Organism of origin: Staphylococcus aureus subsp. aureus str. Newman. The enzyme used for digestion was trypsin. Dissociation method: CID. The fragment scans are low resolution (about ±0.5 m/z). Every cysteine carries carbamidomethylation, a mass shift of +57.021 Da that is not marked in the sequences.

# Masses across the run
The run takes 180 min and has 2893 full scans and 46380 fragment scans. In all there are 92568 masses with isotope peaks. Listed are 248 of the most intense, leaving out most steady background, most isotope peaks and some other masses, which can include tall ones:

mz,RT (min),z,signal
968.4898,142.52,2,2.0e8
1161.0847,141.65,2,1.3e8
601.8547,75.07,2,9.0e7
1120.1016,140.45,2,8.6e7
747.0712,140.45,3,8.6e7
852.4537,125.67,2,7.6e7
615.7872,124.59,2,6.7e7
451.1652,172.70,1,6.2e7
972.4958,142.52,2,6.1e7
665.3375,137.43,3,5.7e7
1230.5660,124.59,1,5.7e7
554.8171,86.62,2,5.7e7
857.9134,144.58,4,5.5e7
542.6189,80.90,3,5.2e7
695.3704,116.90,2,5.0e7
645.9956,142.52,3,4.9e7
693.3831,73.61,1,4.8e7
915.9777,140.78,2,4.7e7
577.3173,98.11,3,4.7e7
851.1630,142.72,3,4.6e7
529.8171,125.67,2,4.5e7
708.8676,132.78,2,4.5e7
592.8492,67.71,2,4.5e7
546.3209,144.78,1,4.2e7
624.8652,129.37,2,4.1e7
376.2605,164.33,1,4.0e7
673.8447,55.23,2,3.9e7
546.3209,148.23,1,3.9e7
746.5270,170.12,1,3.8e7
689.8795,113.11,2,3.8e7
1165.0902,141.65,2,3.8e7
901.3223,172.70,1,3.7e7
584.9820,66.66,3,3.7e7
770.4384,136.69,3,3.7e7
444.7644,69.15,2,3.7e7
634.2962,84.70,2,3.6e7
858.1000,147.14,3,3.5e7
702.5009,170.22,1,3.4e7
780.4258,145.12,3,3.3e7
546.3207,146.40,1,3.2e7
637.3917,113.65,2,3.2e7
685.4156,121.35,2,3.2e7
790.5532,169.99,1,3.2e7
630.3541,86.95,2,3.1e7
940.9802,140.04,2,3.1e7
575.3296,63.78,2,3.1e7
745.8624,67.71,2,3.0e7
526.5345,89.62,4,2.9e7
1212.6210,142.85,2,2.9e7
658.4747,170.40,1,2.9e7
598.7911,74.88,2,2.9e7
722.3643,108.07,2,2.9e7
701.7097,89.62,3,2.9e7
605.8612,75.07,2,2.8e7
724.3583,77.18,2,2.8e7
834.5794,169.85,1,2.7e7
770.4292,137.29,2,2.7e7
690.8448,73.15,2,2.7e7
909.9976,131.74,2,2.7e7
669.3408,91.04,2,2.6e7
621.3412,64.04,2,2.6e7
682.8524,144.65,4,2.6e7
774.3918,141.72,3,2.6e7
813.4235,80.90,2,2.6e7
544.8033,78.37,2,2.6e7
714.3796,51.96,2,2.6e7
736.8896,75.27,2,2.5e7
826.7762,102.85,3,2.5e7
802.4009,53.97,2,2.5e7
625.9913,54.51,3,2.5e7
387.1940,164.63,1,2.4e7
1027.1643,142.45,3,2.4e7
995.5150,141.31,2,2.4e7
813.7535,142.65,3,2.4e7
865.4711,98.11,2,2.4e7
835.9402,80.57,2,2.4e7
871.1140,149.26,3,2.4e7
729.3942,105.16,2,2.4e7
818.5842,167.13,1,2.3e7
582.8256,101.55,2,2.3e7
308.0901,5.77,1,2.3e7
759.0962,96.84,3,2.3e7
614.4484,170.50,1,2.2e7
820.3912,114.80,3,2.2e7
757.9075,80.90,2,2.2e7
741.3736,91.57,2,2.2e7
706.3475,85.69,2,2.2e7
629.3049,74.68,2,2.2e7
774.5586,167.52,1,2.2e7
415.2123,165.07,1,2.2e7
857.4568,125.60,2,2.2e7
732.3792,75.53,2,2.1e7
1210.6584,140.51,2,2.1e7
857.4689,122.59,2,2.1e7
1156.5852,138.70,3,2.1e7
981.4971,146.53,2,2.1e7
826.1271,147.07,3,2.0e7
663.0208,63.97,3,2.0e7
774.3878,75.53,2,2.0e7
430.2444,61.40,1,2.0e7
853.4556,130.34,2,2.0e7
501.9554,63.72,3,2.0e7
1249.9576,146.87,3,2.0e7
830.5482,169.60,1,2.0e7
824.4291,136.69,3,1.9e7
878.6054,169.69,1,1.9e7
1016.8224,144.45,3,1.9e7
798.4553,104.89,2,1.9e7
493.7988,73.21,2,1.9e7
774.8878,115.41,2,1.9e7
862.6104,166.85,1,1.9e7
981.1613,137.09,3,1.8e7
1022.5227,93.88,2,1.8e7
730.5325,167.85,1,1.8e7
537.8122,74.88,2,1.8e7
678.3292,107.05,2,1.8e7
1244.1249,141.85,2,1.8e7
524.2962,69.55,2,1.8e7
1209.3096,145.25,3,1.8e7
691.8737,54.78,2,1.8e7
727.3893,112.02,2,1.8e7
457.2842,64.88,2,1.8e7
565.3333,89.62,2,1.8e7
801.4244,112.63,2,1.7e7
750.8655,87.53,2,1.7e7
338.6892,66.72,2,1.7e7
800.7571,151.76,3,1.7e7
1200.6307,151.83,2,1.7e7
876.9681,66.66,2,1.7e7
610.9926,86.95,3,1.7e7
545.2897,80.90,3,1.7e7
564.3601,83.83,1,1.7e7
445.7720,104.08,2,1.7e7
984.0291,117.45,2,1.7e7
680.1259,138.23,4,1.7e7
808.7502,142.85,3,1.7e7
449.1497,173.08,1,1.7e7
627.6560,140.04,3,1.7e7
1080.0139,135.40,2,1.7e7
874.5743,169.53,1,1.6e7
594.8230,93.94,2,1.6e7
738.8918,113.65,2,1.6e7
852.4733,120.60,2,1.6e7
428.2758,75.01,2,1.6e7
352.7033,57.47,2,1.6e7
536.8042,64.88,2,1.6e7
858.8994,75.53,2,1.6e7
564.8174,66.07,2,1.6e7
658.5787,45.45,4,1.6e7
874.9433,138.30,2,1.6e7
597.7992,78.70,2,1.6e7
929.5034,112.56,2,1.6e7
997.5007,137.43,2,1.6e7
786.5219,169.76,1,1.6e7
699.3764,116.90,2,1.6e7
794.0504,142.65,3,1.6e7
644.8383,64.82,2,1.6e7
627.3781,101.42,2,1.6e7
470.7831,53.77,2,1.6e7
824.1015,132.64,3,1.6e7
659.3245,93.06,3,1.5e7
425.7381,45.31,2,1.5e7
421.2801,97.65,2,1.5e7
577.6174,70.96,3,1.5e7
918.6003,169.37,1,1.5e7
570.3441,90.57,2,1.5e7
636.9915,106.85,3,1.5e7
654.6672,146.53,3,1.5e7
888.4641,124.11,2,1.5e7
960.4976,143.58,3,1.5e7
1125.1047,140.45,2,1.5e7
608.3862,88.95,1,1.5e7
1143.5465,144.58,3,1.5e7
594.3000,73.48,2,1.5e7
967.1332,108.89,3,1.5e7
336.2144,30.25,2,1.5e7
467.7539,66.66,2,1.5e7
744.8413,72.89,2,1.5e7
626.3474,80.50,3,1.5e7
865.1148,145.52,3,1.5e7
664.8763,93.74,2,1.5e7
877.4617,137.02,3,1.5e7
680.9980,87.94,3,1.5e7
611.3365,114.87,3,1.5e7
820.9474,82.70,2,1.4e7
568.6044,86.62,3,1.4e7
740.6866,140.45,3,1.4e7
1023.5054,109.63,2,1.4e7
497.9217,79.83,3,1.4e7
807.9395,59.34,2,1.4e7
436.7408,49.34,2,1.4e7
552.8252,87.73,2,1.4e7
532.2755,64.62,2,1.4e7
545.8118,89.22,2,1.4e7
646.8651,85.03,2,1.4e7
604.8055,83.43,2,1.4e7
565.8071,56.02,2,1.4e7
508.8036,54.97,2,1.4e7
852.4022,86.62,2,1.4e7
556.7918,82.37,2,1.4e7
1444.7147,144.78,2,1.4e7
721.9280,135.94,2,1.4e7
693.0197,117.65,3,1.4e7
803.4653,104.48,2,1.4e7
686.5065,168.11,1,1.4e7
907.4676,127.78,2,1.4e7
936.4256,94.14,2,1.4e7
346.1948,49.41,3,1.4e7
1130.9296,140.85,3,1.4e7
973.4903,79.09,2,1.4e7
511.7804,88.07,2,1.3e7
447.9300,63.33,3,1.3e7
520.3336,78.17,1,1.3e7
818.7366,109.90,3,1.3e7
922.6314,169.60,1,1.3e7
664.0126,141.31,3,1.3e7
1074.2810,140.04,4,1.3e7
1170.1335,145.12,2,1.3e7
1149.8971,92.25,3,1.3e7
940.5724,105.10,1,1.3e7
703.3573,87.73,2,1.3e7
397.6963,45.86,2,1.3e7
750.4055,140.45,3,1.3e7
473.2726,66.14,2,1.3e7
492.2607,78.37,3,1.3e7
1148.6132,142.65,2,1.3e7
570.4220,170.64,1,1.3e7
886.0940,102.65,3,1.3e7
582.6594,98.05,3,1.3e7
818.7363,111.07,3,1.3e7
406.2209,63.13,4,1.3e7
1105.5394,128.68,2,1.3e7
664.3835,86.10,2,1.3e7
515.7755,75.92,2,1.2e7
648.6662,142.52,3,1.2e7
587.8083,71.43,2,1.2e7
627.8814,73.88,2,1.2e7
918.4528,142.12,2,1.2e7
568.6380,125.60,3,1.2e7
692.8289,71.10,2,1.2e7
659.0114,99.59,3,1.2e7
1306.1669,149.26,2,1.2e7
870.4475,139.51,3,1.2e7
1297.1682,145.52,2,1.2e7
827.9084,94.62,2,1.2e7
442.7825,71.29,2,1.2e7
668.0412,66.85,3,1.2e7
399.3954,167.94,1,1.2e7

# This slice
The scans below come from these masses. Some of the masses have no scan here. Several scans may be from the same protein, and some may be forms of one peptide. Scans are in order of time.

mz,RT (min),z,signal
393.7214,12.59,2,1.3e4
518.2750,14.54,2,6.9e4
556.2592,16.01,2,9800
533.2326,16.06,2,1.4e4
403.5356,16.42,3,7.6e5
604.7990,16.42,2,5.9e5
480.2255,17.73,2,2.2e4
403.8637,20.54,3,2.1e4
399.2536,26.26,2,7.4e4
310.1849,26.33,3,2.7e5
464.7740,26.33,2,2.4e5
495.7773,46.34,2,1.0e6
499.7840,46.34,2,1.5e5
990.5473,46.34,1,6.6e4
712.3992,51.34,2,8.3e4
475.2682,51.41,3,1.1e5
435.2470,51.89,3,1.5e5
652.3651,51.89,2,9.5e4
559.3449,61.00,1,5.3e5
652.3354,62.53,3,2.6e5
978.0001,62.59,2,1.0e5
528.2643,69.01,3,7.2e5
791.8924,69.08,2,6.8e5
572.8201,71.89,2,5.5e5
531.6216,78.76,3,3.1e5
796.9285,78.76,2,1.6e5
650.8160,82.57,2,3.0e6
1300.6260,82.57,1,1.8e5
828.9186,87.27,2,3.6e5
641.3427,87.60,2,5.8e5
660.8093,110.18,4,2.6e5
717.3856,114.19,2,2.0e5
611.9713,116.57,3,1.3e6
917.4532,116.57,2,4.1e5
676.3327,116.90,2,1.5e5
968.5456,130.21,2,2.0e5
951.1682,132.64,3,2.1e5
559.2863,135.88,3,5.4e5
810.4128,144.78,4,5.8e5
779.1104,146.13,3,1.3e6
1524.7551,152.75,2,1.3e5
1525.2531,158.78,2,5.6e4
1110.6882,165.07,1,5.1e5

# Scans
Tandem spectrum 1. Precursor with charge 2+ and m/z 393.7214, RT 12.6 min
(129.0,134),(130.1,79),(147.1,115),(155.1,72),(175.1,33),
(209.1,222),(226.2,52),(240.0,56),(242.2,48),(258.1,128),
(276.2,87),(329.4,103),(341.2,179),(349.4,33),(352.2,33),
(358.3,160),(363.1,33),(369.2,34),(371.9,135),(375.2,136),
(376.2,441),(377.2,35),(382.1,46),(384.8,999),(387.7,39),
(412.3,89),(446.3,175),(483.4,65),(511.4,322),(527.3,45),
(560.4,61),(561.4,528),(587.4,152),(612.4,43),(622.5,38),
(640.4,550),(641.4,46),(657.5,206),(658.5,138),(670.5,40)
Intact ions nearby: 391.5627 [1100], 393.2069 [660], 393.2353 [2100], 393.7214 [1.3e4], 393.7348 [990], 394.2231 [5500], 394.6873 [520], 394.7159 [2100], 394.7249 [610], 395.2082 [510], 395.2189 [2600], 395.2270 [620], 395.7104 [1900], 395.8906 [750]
Rank 1: (+26)-AKDAVEK (prob. 0.75); alternatively another sequence or form (prob. 0.25)
From: Uncharacterized protein (NWMN_1526, A0A0H3KGW2), if the peptide is right
What each peak is:
147.1 → y1
209.1 → b2-NH3
226.2 → b2
258.1 → y2-H2O
276.2 → y2
341.2 → b3
358.3 → y3-NH3
375.2 → y3
384.8 → parent-H2O²⁺
412.3 → b4
446.3 → y4
483.4 → a5
511.4 → b5
561.4 → y5
612.4 → a6
640.4 → b6
641.4 → b6 13C

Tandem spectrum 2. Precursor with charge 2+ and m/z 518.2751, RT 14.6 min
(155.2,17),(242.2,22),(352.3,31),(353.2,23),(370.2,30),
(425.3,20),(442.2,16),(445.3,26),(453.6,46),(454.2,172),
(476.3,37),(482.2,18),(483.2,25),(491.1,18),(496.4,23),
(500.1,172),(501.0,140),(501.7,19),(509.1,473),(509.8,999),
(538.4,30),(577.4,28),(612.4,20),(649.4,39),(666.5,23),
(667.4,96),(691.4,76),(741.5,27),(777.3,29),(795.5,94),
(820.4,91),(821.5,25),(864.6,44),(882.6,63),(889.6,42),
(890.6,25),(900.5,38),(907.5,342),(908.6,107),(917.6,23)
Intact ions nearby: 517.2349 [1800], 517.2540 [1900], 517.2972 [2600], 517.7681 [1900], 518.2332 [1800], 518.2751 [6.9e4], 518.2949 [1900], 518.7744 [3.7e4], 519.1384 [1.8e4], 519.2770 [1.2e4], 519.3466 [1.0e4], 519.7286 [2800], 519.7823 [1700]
Rank 1: KSENTSITR (prob. 0.99)
From: ATP-dependent Clp protease ATP-binding subunit ClpX (clpX, A6QHK8)
What each peak is:
442.2 → b4-NH3
454.2 → y8²⁺
476.3 → y4
509.1 → parent-H2O²⁺
577.4 → y5
691.4 → y6
820.4 → y7
821.5 → y7 13C
889.6 → y8-H2O
890.6 → y8-H2O 13C
907.5 → y8
908.6 → y8 13C

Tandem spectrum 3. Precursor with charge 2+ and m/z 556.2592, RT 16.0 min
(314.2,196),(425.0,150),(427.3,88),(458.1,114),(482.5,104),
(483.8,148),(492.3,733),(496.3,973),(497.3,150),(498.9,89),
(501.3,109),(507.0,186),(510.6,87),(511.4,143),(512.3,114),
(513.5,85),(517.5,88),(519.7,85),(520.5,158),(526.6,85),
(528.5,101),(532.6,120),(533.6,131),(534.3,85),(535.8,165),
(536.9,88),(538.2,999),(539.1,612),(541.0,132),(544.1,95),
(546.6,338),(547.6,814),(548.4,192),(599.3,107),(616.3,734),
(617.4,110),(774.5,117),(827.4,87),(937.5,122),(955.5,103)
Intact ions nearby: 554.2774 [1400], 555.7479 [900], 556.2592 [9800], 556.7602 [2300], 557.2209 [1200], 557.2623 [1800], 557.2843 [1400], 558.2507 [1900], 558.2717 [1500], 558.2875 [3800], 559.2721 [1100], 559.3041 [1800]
Rank 1: RQSEDASYR (prob. 0.99)
From: Uncharacterized protein (NWMN_2332, A0A0H3KAC7)
What each peak is:
425.0 → y3
496.3 → y4
497.3 → y4 13C
501.3 → b4
547.6 → parent-H2O²⁺
599.3 → b5-NH3
616.3 → b5
617.4 → b5 13C
774.5 → b7
827.4 → y7
937.5 → b8
955.5 → y8

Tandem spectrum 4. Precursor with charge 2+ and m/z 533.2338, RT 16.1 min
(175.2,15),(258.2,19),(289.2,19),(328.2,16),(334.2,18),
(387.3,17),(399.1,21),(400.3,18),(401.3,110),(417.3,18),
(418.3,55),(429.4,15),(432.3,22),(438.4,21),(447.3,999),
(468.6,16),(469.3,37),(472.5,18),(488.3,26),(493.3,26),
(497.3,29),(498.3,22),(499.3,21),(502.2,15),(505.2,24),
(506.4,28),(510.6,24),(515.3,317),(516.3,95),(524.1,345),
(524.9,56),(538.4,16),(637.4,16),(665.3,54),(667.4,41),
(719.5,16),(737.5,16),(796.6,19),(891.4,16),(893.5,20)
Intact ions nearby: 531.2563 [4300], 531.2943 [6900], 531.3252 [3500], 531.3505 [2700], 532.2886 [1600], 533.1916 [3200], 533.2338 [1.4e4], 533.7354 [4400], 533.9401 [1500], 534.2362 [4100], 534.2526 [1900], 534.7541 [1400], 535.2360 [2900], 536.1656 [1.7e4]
Rank 1: GDPEEHPER (prob. 0.99)
From: Uncharacterized protein (NWMN_2332, A0A0H3KAC7)
What each peak is:
175.2 → y1
399.1 → b4
401.3 → y3
438.4 → y7-H2O²⁺
447.3 → y7²⁺
524.1 → parent-H2O²⁺
665.3 → b6
667.4 → y5
891.4 → b8
893.5 → y7

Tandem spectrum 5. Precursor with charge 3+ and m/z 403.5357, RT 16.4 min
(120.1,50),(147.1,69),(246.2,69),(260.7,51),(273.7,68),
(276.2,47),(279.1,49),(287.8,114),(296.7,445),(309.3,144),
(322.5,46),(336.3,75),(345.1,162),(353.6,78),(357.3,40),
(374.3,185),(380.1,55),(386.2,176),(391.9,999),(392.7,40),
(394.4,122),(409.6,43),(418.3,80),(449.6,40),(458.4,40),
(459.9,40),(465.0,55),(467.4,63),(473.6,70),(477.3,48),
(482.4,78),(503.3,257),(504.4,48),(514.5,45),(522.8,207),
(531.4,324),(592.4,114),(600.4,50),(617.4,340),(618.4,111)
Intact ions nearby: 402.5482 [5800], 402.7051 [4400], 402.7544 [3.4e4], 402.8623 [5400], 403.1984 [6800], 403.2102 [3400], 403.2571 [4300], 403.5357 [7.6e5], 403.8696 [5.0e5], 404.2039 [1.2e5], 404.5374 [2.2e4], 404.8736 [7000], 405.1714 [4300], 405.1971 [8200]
Rank 1: FKNSDNEQVK (prob. 0.99)
From: Uncharacterized protein (NWMN_1526, A0A0H3KGW2)
What each peak is:
147.1 → y1
246.2 → y2
276.2 → b2
287.8 → b5-H2O²⁺
296.7 → b5²⁺
309.3 → y5²⁺
353.6 → b6²⁺
357.3 → y3-NH3
374.3 → y3
418.3 → b7²⁺
467.4 → y8²⁺
477.3 → b4
482.4 → b8²⁺
503.3 → y4
504.4 → y4 13C
531.4 → y9²⁺
592.4 → b5
600.4 → y5-NH3
617.4 → y5
618.4 → y5 13C

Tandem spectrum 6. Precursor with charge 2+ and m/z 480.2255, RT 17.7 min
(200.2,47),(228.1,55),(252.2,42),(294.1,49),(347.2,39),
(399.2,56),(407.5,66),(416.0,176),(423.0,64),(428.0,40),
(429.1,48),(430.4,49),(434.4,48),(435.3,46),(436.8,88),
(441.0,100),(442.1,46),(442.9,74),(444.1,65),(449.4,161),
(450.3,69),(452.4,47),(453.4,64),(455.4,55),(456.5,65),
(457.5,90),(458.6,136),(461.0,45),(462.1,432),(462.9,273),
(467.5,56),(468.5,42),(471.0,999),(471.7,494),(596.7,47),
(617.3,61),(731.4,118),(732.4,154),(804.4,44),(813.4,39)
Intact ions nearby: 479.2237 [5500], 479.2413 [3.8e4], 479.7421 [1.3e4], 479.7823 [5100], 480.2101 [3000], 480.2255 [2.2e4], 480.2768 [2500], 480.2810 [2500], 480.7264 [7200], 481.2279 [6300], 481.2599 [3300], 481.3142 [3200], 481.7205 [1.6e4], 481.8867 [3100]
Rank 1: (+26)-NSDNEQVK (prob. 0.35); alternatively another sequence or form (prob. 0.65)
From: Uncharacterized protein (NWMN_1526, A0A0H3KGW2), if the peptide is right
What each peak is:
200.2 → a2
252.2 → y4²⁺
471.0 → parent-H2O²⁺
617.3 → y5
732.4 → y6
813.4 → b7

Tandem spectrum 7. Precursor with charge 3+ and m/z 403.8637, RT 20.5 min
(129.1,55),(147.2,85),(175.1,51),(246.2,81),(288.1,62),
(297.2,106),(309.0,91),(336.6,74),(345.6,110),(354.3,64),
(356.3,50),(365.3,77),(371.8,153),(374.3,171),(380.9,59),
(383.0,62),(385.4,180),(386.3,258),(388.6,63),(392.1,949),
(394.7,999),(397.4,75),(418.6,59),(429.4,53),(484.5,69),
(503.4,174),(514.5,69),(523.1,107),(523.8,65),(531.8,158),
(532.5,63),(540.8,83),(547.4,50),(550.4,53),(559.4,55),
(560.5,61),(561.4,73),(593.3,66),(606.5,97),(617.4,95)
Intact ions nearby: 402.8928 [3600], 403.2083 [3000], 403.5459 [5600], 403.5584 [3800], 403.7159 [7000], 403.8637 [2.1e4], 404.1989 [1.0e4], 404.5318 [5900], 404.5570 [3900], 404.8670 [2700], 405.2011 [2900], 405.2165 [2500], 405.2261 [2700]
Compared with scan 5, this peptide measures about 0.98 Da heavier. The peaks in common include that scan's b5²⁺, b7²⁺, y1, y2, y3, y4, y5 and y9²⁺.
Rank 1: FKN(deam)SDNEQVK (prob. 0.90)
From: Uncharacterized protein (NWMN_1526, A0A0H3KGW2)
What each peak is:
129.1 → y1-H2O
147.2 → y1
246.2 → y2
297.2 → b5²⁺
354.3 → b6²⁺
374.3 → y3
418.6 → b7²⁺
503.4 → y4
531.8 → y9²⁺
593.3 → b5
617.4 → y5

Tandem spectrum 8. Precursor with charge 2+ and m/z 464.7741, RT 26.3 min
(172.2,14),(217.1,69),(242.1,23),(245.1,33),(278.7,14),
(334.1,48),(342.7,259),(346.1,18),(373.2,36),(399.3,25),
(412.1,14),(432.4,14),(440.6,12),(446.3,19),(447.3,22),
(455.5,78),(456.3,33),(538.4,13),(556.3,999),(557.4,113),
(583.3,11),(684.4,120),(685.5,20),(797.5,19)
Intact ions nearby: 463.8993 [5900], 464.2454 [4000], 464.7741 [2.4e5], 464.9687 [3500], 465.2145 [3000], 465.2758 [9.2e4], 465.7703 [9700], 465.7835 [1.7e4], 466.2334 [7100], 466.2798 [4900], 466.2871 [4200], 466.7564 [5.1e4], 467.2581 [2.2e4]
Rank 1: MLKPIGNR (prob. 0.99)
From: Co-chaperonin GroES (groES, A6QIM8)
What each peak is:
217.1 → a2
245.1 → b2
342.7 → y6²⁺
346.1 → y3
373.2 → b3
399.3 → y7²⁺
556.3 → y5
557.4 → y5 13C
583.3 → b5
684.4 → y6
685.5 → y6 13C

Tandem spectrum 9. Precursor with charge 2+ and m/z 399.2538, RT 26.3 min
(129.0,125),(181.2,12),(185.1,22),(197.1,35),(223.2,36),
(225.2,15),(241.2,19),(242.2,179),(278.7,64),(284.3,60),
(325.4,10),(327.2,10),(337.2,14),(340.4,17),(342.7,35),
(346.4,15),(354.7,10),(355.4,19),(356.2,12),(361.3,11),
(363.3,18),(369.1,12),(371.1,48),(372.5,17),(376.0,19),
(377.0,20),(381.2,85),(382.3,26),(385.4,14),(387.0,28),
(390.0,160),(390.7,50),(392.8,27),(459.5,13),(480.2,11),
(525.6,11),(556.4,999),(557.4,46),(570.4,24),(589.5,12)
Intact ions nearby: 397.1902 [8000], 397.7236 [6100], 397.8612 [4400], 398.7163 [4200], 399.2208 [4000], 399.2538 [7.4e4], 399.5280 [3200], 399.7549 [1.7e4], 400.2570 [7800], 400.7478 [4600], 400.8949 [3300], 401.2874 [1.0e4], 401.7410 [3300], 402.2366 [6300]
Against scan 8, the neutral mass is about 131.04 Da lighter. Shared peaks include that scan's y5 and y6²⁺. Shifted by that mass: that scan's b3 to 242.2 (b2 here).
Rank 1: LKPIGNR (prob. 0.65); alternatively another sequence or form (prob. 0.35)
From: Co-chaperonin GroES (groES, A6QIM8), if the peptide is right
What each peak is:
242.2 → b2
278.7 → y5²⁺
342.7 → y6²⁺
390.0 → parent-H2O²⁺
556.4 → y5
557.4 → y5 13C

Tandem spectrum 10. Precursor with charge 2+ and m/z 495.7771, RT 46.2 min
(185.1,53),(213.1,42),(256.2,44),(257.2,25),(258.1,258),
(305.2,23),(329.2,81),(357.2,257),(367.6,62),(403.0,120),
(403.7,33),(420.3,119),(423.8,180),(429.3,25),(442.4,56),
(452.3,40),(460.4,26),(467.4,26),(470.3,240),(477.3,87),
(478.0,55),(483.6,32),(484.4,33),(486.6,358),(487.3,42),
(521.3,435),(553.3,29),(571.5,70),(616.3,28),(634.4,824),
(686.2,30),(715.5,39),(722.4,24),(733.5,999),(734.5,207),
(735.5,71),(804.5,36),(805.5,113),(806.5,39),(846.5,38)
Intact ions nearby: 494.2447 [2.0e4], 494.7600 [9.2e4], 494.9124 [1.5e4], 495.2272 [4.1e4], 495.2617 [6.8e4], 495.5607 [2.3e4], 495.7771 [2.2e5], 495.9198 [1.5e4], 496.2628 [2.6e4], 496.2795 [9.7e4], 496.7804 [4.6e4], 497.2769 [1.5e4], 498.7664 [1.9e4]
Rank 1: SGIVLTDSAK (prob. 0.99)
From: Co-chaperonin GroES (groES, A6QIM8)
What each peak is:
258.1 → b3
305.2 → y3
329.2 → a4
357.2 → b4
420.3 → y4
423.8 → y8²⁺
442.4 → a5
470.3 → b5
486.6 → parent-H2O²⁺
521.3 → y5
553.3 → b6-H2O
571.5 → b6
616.3 → y6-H2O
634.4 → y6
715.5 → y7-H2O
733.5 → y7
734.5 → y7 13C
846.5 → y8

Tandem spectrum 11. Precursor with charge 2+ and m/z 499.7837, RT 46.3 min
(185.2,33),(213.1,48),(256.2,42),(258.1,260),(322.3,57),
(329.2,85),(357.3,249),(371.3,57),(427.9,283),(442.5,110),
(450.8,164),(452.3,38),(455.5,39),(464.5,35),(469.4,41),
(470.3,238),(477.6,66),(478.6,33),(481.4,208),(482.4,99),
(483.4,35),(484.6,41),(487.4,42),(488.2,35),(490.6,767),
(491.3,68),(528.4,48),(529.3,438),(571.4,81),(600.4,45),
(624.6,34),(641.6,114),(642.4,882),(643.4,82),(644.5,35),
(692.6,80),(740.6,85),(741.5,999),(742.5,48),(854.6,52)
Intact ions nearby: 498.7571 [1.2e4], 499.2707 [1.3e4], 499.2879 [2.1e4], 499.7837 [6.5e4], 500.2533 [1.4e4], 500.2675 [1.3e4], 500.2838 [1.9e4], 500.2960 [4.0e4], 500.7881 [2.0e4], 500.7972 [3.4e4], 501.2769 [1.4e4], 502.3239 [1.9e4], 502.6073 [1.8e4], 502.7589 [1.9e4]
Compared with scan 10, the neutral mass is about 8.01 Da heavier. The peaks in common include scan 10's b3, b4, b5 and b6. Shifted by that mass, divided by the ion's charge: that scan's y5 to 529.3, y6 to 642.4, y7 to 741.5, y8 to 854.6, y8²⁺ to 427.9.
Rank 1: SGIVLTDSAK(+8) (prob. 0.99)
From: Co-chaperonin GroES (groES, A6QIM8)
What each peak is:
256.2 → y5-H2O²⁺
258.1 → b3
329.2 → a4
357.3 → b4
371.3 → y7²⁺
427.9 → y8²⁺
452.3 → b5-H2O
470.3 → b5
490.6 → parent-H2O²⁺
529.3 → y5
571.4 → b6
642.4 → y6
643.4 → y6 13C
741.5 → y7
742.5 → y7 13C
854.6 → y8

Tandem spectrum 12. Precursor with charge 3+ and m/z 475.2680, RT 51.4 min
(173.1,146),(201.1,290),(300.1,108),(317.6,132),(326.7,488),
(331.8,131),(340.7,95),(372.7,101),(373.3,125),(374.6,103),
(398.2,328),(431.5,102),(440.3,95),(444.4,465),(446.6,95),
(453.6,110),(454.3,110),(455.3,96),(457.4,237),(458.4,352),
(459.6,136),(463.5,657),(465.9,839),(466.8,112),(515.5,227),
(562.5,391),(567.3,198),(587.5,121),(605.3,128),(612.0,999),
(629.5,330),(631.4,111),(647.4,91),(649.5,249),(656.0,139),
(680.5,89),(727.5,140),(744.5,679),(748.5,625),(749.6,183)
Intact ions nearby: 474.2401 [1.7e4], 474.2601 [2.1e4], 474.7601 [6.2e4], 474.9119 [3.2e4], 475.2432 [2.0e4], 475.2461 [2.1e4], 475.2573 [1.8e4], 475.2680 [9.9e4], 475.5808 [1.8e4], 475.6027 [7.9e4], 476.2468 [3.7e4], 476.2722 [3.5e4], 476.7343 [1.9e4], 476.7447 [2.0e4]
Rank 1: LTHQSIDNAALLK (prob. 0.99)
From: Alpha-acetolactate synthase (alsS, A0A0H3KI69)
What each peak is:
331.8 → b6-H2O²⁺
340.7 → b6²⁺
372.7 → y7²⁺
373.3 → y3
398.2 → b7²⁺
444.4 → y4
515.5 → y5
567.3 → b5
605.3 → y11²⁺
629.5 → y6
656.0 → y12²⁺
680.5 → b6
744.5 → y7

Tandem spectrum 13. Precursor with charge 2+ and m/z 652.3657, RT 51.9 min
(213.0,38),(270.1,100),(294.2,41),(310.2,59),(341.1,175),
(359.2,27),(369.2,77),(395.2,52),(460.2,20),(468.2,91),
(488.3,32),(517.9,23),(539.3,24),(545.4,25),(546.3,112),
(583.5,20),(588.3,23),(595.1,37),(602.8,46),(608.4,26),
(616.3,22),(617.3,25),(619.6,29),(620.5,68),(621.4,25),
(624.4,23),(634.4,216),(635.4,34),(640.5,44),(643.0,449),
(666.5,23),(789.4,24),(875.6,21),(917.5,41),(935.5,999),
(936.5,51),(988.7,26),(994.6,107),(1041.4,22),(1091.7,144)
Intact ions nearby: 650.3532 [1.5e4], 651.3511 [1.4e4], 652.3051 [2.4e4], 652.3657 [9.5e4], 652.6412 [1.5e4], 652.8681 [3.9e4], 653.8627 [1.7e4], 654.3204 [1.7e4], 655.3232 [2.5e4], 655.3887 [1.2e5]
Rank 1: VIGVPGDKVEYK (prob. 0.99)
From: Signal peptidase IB (spsB, P0A070)
What each peak is:
213.0 → b2
270.1 → b3
310.2 → y2
341.1 → a4
369.2 → b4
468.2 → y8²⁺
517.9 → y9²⁺
546.3 → y10²⁺
602.8 → y11²⁺
620.5 → b7-H2O
621.4 → b7-H2O 13C
643.0 → parent-H2O²⁺
666.5 → y5
917.5 → y8-H2O
935.5 → y8
936.5 → y8 13C
994.6 → b10
1091.7 → y10

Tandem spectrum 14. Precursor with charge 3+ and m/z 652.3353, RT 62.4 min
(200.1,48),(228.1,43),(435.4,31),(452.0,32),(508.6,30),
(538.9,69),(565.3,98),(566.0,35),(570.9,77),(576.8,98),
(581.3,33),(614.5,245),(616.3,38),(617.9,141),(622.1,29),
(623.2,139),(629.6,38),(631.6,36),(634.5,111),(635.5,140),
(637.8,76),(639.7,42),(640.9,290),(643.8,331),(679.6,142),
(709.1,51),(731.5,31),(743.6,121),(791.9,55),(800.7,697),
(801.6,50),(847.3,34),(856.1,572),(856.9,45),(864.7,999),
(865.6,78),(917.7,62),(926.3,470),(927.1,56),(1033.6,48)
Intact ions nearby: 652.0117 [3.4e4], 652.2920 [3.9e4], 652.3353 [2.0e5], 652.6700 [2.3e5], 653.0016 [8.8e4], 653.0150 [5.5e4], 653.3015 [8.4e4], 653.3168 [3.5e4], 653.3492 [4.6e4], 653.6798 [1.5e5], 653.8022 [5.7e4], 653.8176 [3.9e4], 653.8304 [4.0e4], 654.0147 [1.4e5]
Rank 1: NLQNQIDNLKQQEQNK (prob. 0.99)
From: Uncharacterized protein (NWMN_2332, A0A0H3KAC7)
What each peak is:
200.1 → a2
228.1 → b2
508.6 → y8²⁺
565.3 → y9²⁺
576.8 → y14³⁺
581.3 → b5-NH3
614.5 → y15³⁺ or y10-NH3²⁺
623.2 → y10²⁺
679.6 → y11²⁺
743.6 → y12²⁺
800.7 → y13²⁺
864.7 → y14²⁺

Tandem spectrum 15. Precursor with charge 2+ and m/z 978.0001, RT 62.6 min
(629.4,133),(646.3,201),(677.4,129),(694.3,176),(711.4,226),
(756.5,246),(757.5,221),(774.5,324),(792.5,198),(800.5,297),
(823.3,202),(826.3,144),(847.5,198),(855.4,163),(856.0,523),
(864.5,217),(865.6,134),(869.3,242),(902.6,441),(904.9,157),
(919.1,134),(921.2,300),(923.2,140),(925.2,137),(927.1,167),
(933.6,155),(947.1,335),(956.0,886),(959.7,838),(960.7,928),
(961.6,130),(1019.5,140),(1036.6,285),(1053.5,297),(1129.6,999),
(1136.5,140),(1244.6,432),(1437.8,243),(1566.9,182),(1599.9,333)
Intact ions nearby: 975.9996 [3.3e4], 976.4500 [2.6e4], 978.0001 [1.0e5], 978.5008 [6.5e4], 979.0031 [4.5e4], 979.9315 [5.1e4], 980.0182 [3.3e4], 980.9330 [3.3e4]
Rank 1: NLQNQIDNLKQQEQNK (prob. 0.99)
From: Uncharacterized protein (NWMN_2332, A0A0H3KAC7)
What each peak is:
629.4 → y5-NH3
646.3 → y5
694.3 → b6-NH3
711.4 → b6
756.5 → y6-H2O
774.5 → y6
800.5 → y13²⁺
864.5 → y14²⁺
902.6 → y7
921.2 → y15²⁺
1036.6 → b9-NH3
1053.5 → b9
1129.6 → y9
1244.6 → y10
1437.8 → b12
1566.9 → b13
1599.9 → y13

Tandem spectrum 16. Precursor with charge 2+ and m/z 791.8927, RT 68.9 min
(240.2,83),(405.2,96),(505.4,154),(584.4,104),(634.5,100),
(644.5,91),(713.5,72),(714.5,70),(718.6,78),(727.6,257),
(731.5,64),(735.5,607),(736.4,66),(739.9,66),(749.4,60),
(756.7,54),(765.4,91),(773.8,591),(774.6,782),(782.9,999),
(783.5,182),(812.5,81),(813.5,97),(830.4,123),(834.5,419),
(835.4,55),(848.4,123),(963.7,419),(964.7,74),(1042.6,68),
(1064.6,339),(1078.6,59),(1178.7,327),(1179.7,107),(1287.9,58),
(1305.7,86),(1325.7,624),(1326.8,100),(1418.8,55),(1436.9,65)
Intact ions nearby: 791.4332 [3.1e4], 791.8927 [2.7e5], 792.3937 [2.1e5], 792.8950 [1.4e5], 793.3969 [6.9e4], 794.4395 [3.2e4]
Rank 1: EKFNTEVTENLMK (prob. 0.99)
From: Large ribosomal subunit protein uL5 (rplE, A6QJ80)
What each peak is:
240.2 → b2-H2O
405.2 → b3
505.4 → y4
634.5 → y5
644.5 → b11-H2O²⁺
727.6 → y12²⁺
731.5 → b6-H2O
735.5 → y6
736.4 → y6 13C
749.4 → b6
782.9 → parent-H2O²⁺
830.4 → b7-H2O
834.5 → y7
835.4 → y7 13C
848.4 → b7
963.7 → y8
964.7 → y8 13C
1064.6 → y9
1078.6 → b9
1178.7 → y10
1179.7 → y10 13C
1287.9 → b11-H2O
1305.7 → b11
1325.7 → y11
1326.8 → y11 13C
1418.8 → b12-H2O

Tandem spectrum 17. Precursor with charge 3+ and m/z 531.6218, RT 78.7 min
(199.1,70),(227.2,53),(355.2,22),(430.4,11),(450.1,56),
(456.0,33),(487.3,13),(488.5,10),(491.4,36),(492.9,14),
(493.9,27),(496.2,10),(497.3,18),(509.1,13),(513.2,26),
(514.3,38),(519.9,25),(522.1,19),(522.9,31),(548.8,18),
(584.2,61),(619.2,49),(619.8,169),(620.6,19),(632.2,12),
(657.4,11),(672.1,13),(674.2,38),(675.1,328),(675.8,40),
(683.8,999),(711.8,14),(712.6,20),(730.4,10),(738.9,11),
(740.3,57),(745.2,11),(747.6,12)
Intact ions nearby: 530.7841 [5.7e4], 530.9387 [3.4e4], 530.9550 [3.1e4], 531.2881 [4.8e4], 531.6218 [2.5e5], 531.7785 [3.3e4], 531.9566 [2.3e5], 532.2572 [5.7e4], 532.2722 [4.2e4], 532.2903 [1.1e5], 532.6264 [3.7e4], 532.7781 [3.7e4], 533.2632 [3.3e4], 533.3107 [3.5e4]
Rank 1: LIQAADFDIDK(+8)AEK(+8) (prob. 0.99)
From: ATP-dependent Clp protease ATP-binding subunit ClpX (clpX, A6QHK8)
What each peak is:
199.1 → a2
227.2 → b2
619.8 → y11²⁺ or b11²⁺
683.8 → y12²⁺

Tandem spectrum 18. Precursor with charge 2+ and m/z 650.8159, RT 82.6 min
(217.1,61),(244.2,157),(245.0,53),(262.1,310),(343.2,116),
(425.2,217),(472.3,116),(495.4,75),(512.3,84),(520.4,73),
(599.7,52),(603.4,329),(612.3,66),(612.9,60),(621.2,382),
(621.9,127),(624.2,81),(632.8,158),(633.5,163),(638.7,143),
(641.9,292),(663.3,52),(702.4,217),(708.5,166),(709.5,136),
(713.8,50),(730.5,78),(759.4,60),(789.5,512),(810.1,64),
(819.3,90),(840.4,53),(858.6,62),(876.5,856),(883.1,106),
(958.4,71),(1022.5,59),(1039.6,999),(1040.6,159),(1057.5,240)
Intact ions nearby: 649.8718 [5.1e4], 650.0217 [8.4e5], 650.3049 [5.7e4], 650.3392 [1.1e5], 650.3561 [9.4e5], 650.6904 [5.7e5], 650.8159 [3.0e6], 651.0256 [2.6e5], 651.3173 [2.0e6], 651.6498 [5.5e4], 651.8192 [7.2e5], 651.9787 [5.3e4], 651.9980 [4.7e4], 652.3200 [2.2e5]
Rank 1: FNYSSVMEVPK (prob. 0.99)
From: Large ribosomal subunit protein uL5 (rplE, A6QJ80)
What each peak is:
244.2 → b2-H2O or y2
262.1 → b2
343.2 → y3
425.2 → b3
472.3 → y4
495.4 → b4-NH3
512.3 → b4
520.4 → y9²⁺
603.4 → y5
641.9 → parent-H2O²⁺
702.4 → y6
789.5 → y7
858.6 → y8-H2O
876.5 → y8
958.4 → b8
1022.5 → y9-NH3
1039.6 → y9
1040.6 → y9 13C
1057.5 → b9

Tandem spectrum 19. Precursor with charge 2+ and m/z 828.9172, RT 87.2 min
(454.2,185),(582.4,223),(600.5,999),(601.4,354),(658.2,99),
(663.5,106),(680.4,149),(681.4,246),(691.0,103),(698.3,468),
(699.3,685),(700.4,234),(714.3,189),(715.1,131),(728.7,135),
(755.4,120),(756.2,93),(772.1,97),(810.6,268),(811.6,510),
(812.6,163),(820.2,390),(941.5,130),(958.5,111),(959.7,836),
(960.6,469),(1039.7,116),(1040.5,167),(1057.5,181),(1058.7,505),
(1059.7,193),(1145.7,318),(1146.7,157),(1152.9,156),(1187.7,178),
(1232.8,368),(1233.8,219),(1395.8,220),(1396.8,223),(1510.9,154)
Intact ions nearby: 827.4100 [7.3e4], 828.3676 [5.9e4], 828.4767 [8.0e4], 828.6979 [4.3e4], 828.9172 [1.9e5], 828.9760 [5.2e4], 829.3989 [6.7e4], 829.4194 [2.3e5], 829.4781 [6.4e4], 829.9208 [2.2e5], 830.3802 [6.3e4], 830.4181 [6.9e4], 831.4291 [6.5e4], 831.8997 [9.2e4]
Relative to scan 18, the neutral mass is about 356.20 Da heavier. Recurring here: scan 18's b8 and b9. Moved by the same mass: that scan's y5 to 959.7 (y8 here), y6 to 1058.7 (y9 here), y7 to 1145.7 (y10 here), y8 to 1232.8 (y11 here).
Rank 1: FNYSSVMEVPKIDK (prob. 0.99)
From: Large ribosomal subunit protein uL5 (rplE, A6QJ80)
What each peak is:
582.4 → y5-H2O or b5-NH3
600.5 → y5
601.4 → y5 13C
680.4 → b6-H2O
681.4 → b6-NH3
698.3 → b6
755.4 → y13²⁺
810.6 → y7-H2O
811.6 → y7-NH3 or b7-H2O
820.2 → parent-H2O²⁺
941.5 → b8-NH3 or y8-H2O
958.5 → b8
959.7 → y8
960.6 → y8 13C
1040.5 → b9-NH3
1057.5 → b9
1058.7 → y9
1059.7 → y9 13C
1145.7 → y10
1146.7 → y10 13C
1232.8 → y11
1233.8 → y11 13C
1395.8 → y12 or b12
1510.9 → b13

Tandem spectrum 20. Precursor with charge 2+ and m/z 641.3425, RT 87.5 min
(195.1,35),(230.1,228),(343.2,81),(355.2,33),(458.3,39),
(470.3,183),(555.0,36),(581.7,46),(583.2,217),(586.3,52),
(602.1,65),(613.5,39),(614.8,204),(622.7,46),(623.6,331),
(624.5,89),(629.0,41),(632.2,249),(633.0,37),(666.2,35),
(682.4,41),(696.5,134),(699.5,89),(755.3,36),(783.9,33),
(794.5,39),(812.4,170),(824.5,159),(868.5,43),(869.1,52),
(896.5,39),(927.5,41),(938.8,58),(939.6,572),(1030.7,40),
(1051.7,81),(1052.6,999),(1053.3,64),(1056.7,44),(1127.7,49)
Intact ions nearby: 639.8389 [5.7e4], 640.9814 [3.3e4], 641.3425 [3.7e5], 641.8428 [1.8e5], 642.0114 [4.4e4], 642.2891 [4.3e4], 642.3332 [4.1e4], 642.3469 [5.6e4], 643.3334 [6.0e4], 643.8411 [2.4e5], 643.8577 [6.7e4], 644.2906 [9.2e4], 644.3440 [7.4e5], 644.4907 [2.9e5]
Rank 1: TQIDQIIDEAK(+8) (prob. 0.99)
From: Deoxyribose-phosphate aldolase 1 (deoC1, P61108) (or a close relative)
What each peak is:
230.1 → b2
343.2 → b3
355.2 → y3
458.3 → b4
470.3 → y4
583.2 → y5
586.3 → b5
632.2 → parent-H2O²⁺
682.4 → b6-NH3
696.5 → y6
699.5 → b6
794.5 → b7-H2O
812.4 → b7
824.5 → y7
927.5 → b8
939.6 → y8
1052.6 → y9
1056.7 → b9
1127.7 → b10

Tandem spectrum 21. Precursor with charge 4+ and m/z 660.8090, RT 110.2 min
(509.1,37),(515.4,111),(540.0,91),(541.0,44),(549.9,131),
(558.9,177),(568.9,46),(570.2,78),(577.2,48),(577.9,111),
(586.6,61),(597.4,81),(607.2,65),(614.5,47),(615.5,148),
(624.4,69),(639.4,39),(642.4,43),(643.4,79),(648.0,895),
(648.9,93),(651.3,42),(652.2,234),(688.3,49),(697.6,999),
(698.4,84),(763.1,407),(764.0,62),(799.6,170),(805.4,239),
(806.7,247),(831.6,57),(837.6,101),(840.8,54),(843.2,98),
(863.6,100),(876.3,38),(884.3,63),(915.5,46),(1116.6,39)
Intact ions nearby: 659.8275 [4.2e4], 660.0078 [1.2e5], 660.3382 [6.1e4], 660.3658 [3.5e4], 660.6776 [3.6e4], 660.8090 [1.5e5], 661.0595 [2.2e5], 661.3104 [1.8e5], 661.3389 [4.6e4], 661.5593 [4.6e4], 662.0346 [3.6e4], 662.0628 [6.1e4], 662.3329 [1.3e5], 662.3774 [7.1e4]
Rank 1: LNYHEEENSMVTDFEDLKELGK (prob. 0.90)
From: Staphylococcal protein (ACR79_14080, X5E2E6)
What each peak is:
515.4 → b8²⁺
540.0 → y9²⁺
558.9 → b9²⁺
597.4 → y10²⁺
624.4 → b10²⁺
648.0 → y11²⁺
697.6 → y12²⁺
763.1 → y13²⁺
805.4 → y20³⁺
806.7 → y14²⁺
843.2 → y21³⁺
863.6 → y15²⁺
915.5 → b7

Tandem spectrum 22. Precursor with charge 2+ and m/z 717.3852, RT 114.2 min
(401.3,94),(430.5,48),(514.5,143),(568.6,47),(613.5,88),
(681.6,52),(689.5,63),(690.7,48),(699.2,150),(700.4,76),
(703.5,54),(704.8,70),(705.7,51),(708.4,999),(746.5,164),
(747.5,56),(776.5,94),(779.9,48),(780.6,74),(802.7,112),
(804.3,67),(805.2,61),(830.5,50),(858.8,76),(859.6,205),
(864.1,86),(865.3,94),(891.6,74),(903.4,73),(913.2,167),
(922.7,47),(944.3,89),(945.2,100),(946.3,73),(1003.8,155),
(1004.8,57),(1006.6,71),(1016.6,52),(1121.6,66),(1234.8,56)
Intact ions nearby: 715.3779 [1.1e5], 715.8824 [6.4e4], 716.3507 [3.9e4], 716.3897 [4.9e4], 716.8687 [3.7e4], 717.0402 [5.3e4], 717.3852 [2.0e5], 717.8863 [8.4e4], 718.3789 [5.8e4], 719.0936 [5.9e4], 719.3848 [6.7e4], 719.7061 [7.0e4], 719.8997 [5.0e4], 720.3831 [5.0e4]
Rank 1: QALDDDYVILLR (prob. 0.99)
From: Uncharacterized protein (NWMN_0188, A0A0H3K6J0)
What each peak is:
401.3 → y3
514.5 → y4
613.5 → y5
708.4 → parent-H2O²⁺
776.5 → y6
804.3 → b7-NH3
891.6 → y7
903.4 → b8-NH3
1006.6 → y8
1016.6 → b9-NH3
1121.6 → y9
1234.8 → y10

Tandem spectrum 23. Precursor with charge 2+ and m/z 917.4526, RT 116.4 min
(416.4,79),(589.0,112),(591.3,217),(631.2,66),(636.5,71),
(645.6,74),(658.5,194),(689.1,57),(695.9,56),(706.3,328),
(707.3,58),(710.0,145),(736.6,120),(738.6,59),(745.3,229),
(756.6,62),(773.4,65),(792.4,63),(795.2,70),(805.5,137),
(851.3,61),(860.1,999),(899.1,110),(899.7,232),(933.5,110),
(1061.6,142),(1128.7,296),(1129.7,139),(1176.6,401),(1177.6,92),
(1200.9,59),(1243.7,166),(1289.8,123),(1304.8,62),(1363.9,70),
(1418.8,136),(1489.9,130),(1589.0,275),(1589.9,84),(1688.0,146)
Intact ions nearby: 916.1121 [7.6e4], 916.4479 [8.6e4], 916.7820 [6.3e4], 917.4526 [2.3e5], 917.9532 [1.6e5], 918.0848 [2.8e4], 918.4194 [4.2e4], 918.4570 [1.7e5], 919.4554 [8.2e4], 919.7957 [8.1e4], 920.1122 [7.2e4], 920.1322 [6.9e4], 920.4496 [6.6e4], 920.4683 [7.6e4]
Rank 1: DGRFDDVQQDIEAVVK (prob. 0.99)
From: Deoxyribose-phosphate aldolase 1 (deoC1, P61108) (or a close relative)
What each peak is:
416.4 → y4
589.0 → b10²⁺
591.3 → b5
645.6 → b11²⁺
658.5 → y6
706.3 → b6
707.3 → b6 13C
710.0 → b12²⁺
736.6 → b13-H2O²⁺
756.6 → y7-NH3
773.4 → y7
795.2 → b14²⁺
805.5 → b7
851.3 → y15-H2O²⁺
860.1 → y15²⁺
933.5 → b8
1061.6 → b9
1128.7 → y10
1129.7 → y10 13C
1176.6 → b10
1177.6 → b10 13C
1243.7 → y11
1289.8 → b11
1418.8 → b12
1489.9 → b13
1589.0 → b14
1589.9 → b14 13C
1688.0 → b15

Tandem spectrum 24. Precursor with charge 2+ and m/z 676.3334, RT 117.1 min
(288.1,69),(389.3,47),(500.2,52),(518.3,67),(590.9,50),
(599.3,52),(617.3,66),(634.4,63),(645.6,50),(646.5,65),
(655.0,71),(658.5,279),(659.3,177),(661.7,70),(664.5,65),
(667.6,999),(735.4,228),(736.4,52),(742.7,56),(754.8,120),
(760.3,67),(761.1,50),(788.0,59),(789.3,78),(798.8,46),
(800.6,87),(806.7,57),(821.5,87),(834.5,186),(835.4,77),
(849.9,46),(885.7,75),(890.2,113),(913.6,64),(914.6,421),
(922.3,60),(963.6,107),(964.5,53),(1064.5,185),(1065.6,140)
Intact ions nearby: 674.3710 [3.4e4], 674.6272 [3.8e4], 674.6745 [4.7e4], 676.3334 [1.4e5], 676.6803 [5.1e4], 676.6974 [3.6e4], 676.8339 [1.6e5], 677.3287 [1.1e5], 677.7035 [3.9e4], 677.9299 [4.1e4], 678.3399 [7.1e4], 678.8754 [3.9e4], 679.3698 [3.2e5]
Against scan 16, the neutral mass is about 231.12 Da lighter. The peaks in common include that scan's y5, y6, y7, y8 and y9. Moved by the same mass: scan 16's b6 to 518.3 (b4 here).
Rank 1: (+26)-FNTEVTENLMK (prob. 0.85); alternatively another sequence or form (prob. 0.15)
From: Large ribosomal subunit protein uL5 (rplE, A6QJ80)
What each peak is:
288.1 → b2
389.3 → b3
500.2 → b4-H2O
518.3 → b4
599.3 → b5-H2O
634.4 → y5
667.6 → parent-H2O²⁺
735.4 → y6
736.4 → y6 13C
834.5 → y7
835.4 → y7 13C
963.6 → y8
964.5 → y8 13C
1064.5 → y9
1065.6 → y9 13C

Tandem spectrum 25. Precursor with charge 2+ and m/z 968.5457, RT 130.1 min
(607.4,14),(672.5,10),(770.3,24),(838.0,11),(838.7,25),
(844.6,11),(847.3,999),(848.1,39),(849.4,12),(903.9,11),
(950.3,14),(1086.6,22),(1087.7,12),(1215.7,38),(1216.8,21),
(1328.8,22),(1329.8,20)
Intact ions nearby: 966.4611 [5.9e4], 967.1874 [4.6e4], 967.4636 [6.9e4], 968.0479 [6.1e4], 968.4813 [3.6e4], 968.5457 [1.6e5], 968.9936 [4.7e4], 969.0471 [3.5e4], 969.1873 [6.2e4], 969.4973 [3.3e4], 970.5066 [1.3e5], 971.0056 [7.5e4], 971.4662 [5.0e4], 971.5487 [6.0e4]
Rank 1: ELPGPIIENQTALIDALK with an M+1 precursor (prob. 0.90)
From: Uncharacterized protein (NWMN_0188, A0A0H3K6J0)
What each peak is:
607.4 → b6
672.5 → y6
770.3 → y14²⁺
844.6 → y8
847.3 → y16²⁺
1086.6 → y10
1087.7 → y10 13C
1215.7 → y11
1216.8 → y11 13C
1328.8 → y12
1329.8 → y12 13C

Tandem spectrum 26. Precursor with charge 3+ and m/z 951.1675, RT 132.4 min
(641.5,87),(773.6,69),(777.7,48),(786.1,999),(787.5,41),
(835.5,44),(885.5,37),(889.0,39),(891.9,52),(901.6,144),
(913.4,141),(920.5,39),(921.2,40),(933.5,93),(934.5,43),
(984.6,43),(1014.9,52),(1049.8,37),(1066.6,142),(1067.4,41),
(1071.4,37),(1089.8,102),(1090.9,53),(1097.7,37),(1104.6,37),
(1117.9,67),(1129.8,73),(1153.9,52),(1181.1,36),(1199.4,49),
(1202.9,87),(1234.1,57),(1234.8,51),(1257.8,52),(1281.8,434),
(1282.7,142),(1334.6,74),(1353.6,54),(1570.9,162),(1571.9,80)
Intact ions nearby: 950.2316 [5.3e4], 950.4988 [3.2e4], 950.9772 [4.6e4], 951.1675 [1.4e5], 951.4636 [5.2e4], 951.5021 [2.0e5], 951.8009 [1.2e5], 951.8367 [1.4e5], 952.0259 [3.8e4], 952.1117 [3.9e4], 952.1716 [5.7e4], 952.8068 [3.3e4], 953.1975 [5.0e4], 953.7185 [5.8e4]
Rank 1: AISLCQKPNLGVPSEQDINDVIEAIK (prob. 0.99)
From: Alpha-acetolactate synthase (alsS, A0A0H3KI69)
What each peak is:
641.5 → b12²⁺
786.1 → y14²⁺
787.5 → y7
835.5 → y15²⁺
901.6 → y8
920.5 → y17²⁺
984.6 → a9
1097.7 → a10
1129.8 → y10
1257.8 → y11
1281.8 → b12
1282.7 → b12 13C
1334.6 → y24²⁺
1353.6 → b25²⁺
1570.9 → y14
1571.9 → y14 13C

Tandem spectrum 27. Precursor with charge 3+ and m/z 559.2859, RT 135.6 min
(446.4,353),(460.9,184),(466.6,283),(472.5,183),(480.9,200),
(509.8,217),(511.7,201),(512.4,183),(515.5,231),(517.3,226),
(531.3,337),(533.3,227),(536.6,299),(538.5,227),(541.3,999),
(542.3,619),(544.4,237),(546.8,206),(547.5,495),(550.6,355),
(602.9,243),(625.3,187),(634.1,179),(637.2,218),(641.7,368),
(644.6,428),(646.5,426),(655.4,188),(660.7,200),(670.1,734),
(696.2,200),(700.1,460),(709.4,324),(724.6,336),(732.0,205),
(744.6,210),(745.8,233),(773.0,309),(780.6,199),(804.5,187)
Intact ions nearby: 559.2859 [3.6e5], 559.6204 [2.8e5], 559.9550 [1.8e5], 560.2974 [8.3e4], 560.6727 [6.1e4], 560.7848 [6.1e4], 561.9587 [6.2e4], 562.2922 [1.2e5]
Rank 1: ETPVEVEFDQIEKL (prob. 0.90)
From: Transcription termination/antitermination protein NusG (nusG, P0C1S3)
What each peak is:
466.6 → b8²⁺
625.3 → y10²⁺
637.2 → b6-H2O
644.6 → b11²⁺
655.4 → b6
773.0 → b13²⁺

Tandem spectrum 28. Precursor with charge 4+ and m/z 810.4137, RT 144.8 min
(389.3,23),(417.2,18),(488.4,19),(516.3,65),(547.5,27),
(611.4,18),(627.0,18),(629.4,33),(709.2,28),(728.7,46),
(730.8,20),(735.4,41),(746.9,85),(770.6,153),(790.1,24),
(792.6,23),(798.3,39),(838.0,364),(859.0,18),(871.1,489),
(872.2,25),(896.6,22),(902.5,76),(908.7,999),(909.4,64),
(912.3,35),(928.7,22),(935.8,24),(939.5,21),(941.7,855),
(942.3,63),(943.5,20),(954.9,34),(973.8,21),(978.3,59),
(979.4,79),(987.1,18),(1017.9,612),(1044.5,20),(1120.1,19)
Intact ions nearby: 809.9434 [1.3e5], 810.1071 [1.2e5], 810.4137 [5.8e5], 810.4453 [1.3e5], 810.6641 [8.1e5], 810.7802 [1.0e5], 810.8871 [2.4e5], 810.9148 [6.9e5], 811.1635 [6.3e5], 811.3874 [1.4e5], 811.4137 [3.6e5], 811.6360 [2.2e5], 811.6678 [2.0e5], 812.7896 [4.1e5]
Rank 1: GMDIVIVTTANTDEEARELLANFGMPFRK (prob. 0.99)
From: Large ribosomal subunit protein uL5 (rplE, A6QJ80)
What each peak is:
389.3 → a4
516.3 → b5
547.5 → y4
629.4 → b6
735.4 → y6
746.9 → y19³⁺
770.6 → y20³⁺
790.1 → y13²⁺
838.0 → y22³⁺
871.1 → y23³⁺
908.7 → y24³⁺ or b17²⁺
941.7 → y25³⁺
954.9 → y16²⁺
1017.9 → y27³⁺

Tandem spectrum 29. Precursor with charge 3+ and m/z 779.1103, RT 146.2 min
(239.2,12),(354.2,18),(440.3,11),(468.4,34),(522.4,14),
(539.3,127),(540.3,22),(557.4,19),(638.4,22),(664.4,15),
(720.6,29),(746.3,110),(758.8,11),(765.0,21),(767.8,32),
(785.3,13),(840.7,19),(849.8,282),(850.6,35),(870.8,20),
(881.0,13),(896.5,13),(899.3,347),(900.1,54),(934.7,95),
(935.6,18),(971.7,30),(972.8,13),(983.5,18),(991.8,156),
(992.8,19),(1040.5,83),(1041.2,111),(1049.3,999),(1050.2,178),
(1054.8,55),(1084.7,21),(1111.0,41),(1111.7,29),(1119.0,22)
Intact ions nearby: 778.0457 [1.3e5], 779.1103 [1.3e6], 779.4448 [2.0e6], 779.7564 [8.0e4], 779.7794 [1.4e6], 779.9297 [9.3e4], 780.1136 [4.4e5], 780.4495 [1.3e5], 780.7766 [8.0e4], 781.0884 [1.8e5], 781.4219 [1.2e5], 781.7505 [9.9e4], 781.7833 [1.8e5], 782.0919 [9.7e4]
Rank 1: (+26)-VLDNAVEELELITGQKPLVTK (prob. 0.85); alternatively another sequence or form (prob. 0.15)
From: Large ribosomal subunit protein uL5 (rplE, A6QJ80)
What each peak is:
468.4 → b4
539.3 → b5
540.3 → b5 13C
638.4 → b6
720.6 → y13²⁺
849.8 → y15²⁺
870.8 → y8
899.3 → y16²⁺
934.7 → y17²⁺
971.7 → y9
972.8 → y9 13C
991.8 → y18²⁺
1040.5 → y19-H2O²⁺ or y19-NH3²⁺
1049.3 → y19²⁺
1084.7 → y10

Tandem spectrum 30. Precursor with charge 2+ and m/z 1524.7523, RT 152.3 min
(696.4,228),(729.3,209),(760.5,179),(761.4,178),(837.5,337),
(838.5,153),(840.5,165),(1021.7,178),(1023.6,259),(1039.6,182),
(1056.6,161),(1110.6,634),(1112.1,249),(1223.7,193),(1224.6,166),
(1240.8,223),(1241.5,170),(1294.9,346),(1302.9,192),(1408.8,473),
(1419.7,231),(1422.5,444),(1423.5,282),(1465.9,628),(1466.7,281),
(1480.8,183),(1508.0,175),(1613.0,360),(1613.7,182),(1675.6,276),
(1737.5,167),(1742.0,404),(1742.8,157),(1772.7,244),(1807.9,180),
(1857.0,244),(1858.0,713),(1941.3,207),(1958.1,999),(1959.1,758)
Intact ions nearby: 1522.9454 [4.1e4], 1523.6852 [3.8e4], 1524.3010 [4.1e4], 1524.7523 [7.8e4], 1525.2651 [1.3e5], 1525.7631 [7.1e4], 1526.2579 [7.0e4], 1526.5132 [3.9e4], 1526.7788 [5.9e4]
Rank 1: STFNNTIVTITDEFGNALSWSSAGALGFK (prob. 0.90)
From: Small ribosomal subunit protein uS11 (rpsK, A6QJ67)
What each peak is:
760.5 → b7-H2O
837.5 → y9
838.5 → y9 13C
1023.6 → y10
1110.6 → y11
1223.7 → y12
1224.6 → y12 13C
1294.9 → y13
1408.8 → y14
1419.7 → b13-NH3
1465.9 → y15
1466.7 → y15 13C
1613.0 → y16
1742.0 → y17
1742.8 → y17 13C
1807.9 → b17-H2O
1857.0 → y18
1958.1 → y19
1959.1 → y19 13C

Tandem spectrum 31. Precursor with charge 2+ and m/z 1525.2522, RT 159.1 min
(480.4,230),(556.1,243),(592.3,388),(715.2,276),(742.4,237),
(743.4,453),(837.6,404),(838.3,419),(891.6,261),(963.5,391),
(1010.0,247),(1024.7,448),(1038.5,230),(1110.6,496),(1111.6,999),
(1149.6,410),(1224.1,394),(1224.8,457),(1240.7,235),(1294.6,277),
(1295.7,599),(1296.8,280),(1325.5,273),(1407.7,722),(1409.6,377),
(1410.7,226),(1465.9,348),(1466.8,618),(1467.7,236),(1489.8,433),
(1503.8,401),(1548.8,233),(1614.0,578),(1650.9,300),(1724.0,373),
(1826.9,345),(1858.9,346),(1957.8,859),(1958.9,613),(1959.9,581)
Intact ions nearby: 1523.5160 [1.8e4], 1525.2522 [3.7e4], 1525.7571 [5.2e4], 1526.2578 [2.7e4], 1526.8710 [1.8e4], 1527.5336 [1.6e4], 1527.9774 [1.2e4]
Compared with scan 30, the neutral mass is about 1.00 Da heavier. Shared peaks include that scan's y9, y11 and y13.
Rank 1: STFNNTIVTITDEFGN(deam)ALSWSSAGALGFK (prob. 0.70); alternatively STFNNTIVTITDEFGNALSWSSAGALGFK with an M+1 precursor (prob. 0.05); alternatively another sequence or form (prob. 0.25)
From: Small ribosomal subunit protein uS11 (rpsK, A6QJ67), if the peptide is right
What each peak is for the leading candidate:
592.3 → y6
837.6 → y9
1110.6 → y11
1294.6 → y13
1409.6 → y14
1410.7 → y14 13C
1466.8 → y15
1467.7 → y15 13C
1614.0 → y16
1826.9 → b17
1958.9 → y19
1959.9 → y19 13C

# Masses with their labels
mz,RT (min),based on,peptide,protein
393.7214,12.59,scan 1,(+26)-AKDAVEK (uncertain),"Uncharacterized protein (A0A0H3KGW2), if the peptide is right"
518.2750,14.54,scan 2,KSENTSITR,clpX
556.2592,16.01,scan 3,RQSEDASYR,Uncharacterized protein (A0A0H3KAC7)
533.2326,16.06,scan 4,GDPEEHPER,Uncharacterized protein (A0A0H3KAC7)
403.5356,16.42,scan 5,FKNSDNEQVK,Uncharacterized protein (A0A0H3KGW2)
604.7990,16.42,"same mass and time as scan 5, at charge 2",FKNSDNEQVK,Uncharacterized protein (A0A0H3KGW2)
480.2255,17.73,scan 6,(+26)-NSDNEQVK (only a guess),"Uncharacterized protein (A0A0H3KGW2), if the peptide is right"
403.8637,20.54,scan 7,FKN(deam)SDNEQVK,Uncharacterized protein (A0A0H3KGW2)
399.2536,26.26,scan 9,LKPIGNR (uncertain),"groES, if the peptide is right"
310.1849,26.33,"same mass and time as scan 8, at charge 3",MLKPIGNR,groES
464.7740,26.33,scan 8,MLKPIGNR,groES
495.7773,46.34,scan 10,SGIVLTDSAK,groES
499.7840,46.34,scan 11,SGIVLTDSAK(+8),groES
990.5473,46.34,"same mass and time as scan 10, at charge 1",SGIVLTDSAK,groES
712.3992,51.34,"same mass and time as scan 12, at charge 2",LTHQSIDNAALLK,alsS
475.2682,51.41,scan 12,LTHQSIDNAALLK,alsS
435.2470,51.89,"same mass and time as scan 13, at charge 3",VIGVPGDKVEYK,spsB
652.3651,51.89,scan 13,VIGVPGDKVEYK,spsB
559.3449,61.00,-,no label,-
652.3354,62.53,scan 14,NLQNQIDNLKQQEQNK,Uncharacterized protein (A0A0H3KAC7)
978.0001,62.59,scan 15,NLQNQIDNLKQQEQNK,Uncharacterized protein (A0A0H3KAC7)
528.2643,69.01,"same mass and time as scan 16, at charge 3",EKFNTEVTENLMK,rplE
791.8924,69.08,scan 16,EKFNTEVTENLMK,rplE
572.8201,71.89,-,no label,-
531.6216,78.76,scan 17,LIQAADFDIDK(+8)AEK(+8),clpX
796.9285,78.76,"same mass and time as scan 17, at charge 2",LIQAADFDIDK(+8)AEK(+8),clpX
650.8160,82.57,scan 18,FNYSSVMEVPK,rplE
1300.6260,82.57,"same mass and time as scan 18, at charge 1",FNYSSVMEVPK,rplE
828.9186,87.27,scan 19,FNYSSVMEVPKIDK,rplE
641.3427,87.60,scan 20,TQIDQIIDEAK(+8),deoC1 (or a close relative)
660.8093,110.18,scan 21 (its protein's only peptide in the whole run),LNYHEEENSMVTDFEDLKELGK,Staphylococcal protein (X5E2E6) (rests on one peptide)
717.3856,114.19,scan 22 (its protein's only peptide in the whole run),QALDDDYVILLR,Uncharacterized protein (A0A0H3K6J0) (rests on one peptide)
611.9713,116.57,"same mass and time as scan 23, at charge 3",DGRFDDVQQDIEAVVK,deoC1 (or a close relative)
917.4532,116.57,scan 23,DGRFDDVQQDIEAVVK,deoC1 (or a close relative)
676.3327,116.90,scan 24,(+26)-FNTEVTENLMK,rplE
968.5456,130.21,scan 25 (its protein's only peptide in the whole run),ELPGPIIENQTALIDALK with an M+1 precursor,Uncharacterized protein (A0A0H3K6J0) (rests on one peptide)
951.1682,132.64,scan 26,AISLCQKPNLGVPSEQDINDVIEAIK,alsS
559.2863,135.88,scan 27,ETPVEVEFDQIEKL,nusG
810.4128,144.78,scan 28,GMDIVIVTTANTDEEARELLANFGMPFRK,rplE
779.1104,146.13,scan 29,(+26)-VLDNAVEELELITGQKPLVTK,rplE
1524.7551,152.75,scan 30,STFNNTIVTITDEFGNALSWSSAGALGFK,rpsK
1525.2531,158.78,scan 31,STFNNTIVTITDEFGN(deam)ALSWSSAGALGFK (uncertain),"rpsK, if the peptide is right"
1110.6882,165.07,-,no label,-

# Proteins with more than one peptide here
- Scans 2 and 17: 2 peptides of ATP-dependent Clp protease ATP-binding subunit ClpX (clpX, A6QHK8). These scans cover residues 163-176 and 190-198 of its 420 residues.
- Scans 3, 4, 14 and 15: 3 peptides of Uncharacterized protein (NWMN_2332, A0A0H3KAC7). These scans cover residues 22-30, 36-44 and 142-157 of its 219 residues.
- Scans 8, 10 and 11: 2 peptides of Co-chaperonin GroES (groES, A6QIM8). These scans cover residues 1-8 and 22-31 of its 94 residues. Scan 9 may belong here too.
- Scans 12 and 26: 2 peptides of Alpha-acetolactate synthase (alsS, A0A0H3KI69). These scans cover residues 112-124 and 175-200 of its 554 residues.
- Scans 16, 18, 19, 24, 28 and 29: 6 peptides of Large ribosomal subunit protein uL5 (rplE, A6QJ80). These scans cover residues 6-18, 20-33, 49-69 and 151-179 of its 179 residues.
- Scans 20 and 23: 2 peptides of Deoxyribose-phosphate aldolase 1 (deoC1, P61108). These scans cover residues 19-29 and 99-114 of its 220 residues. Each could also come from a close relative.
- Scans 22 and 25: 2 peptides of Uncharacterized protein (NWMN_0188, A0A0H3K6J0). These scans cover residues 246-257 and 334-351 of its 389 residues.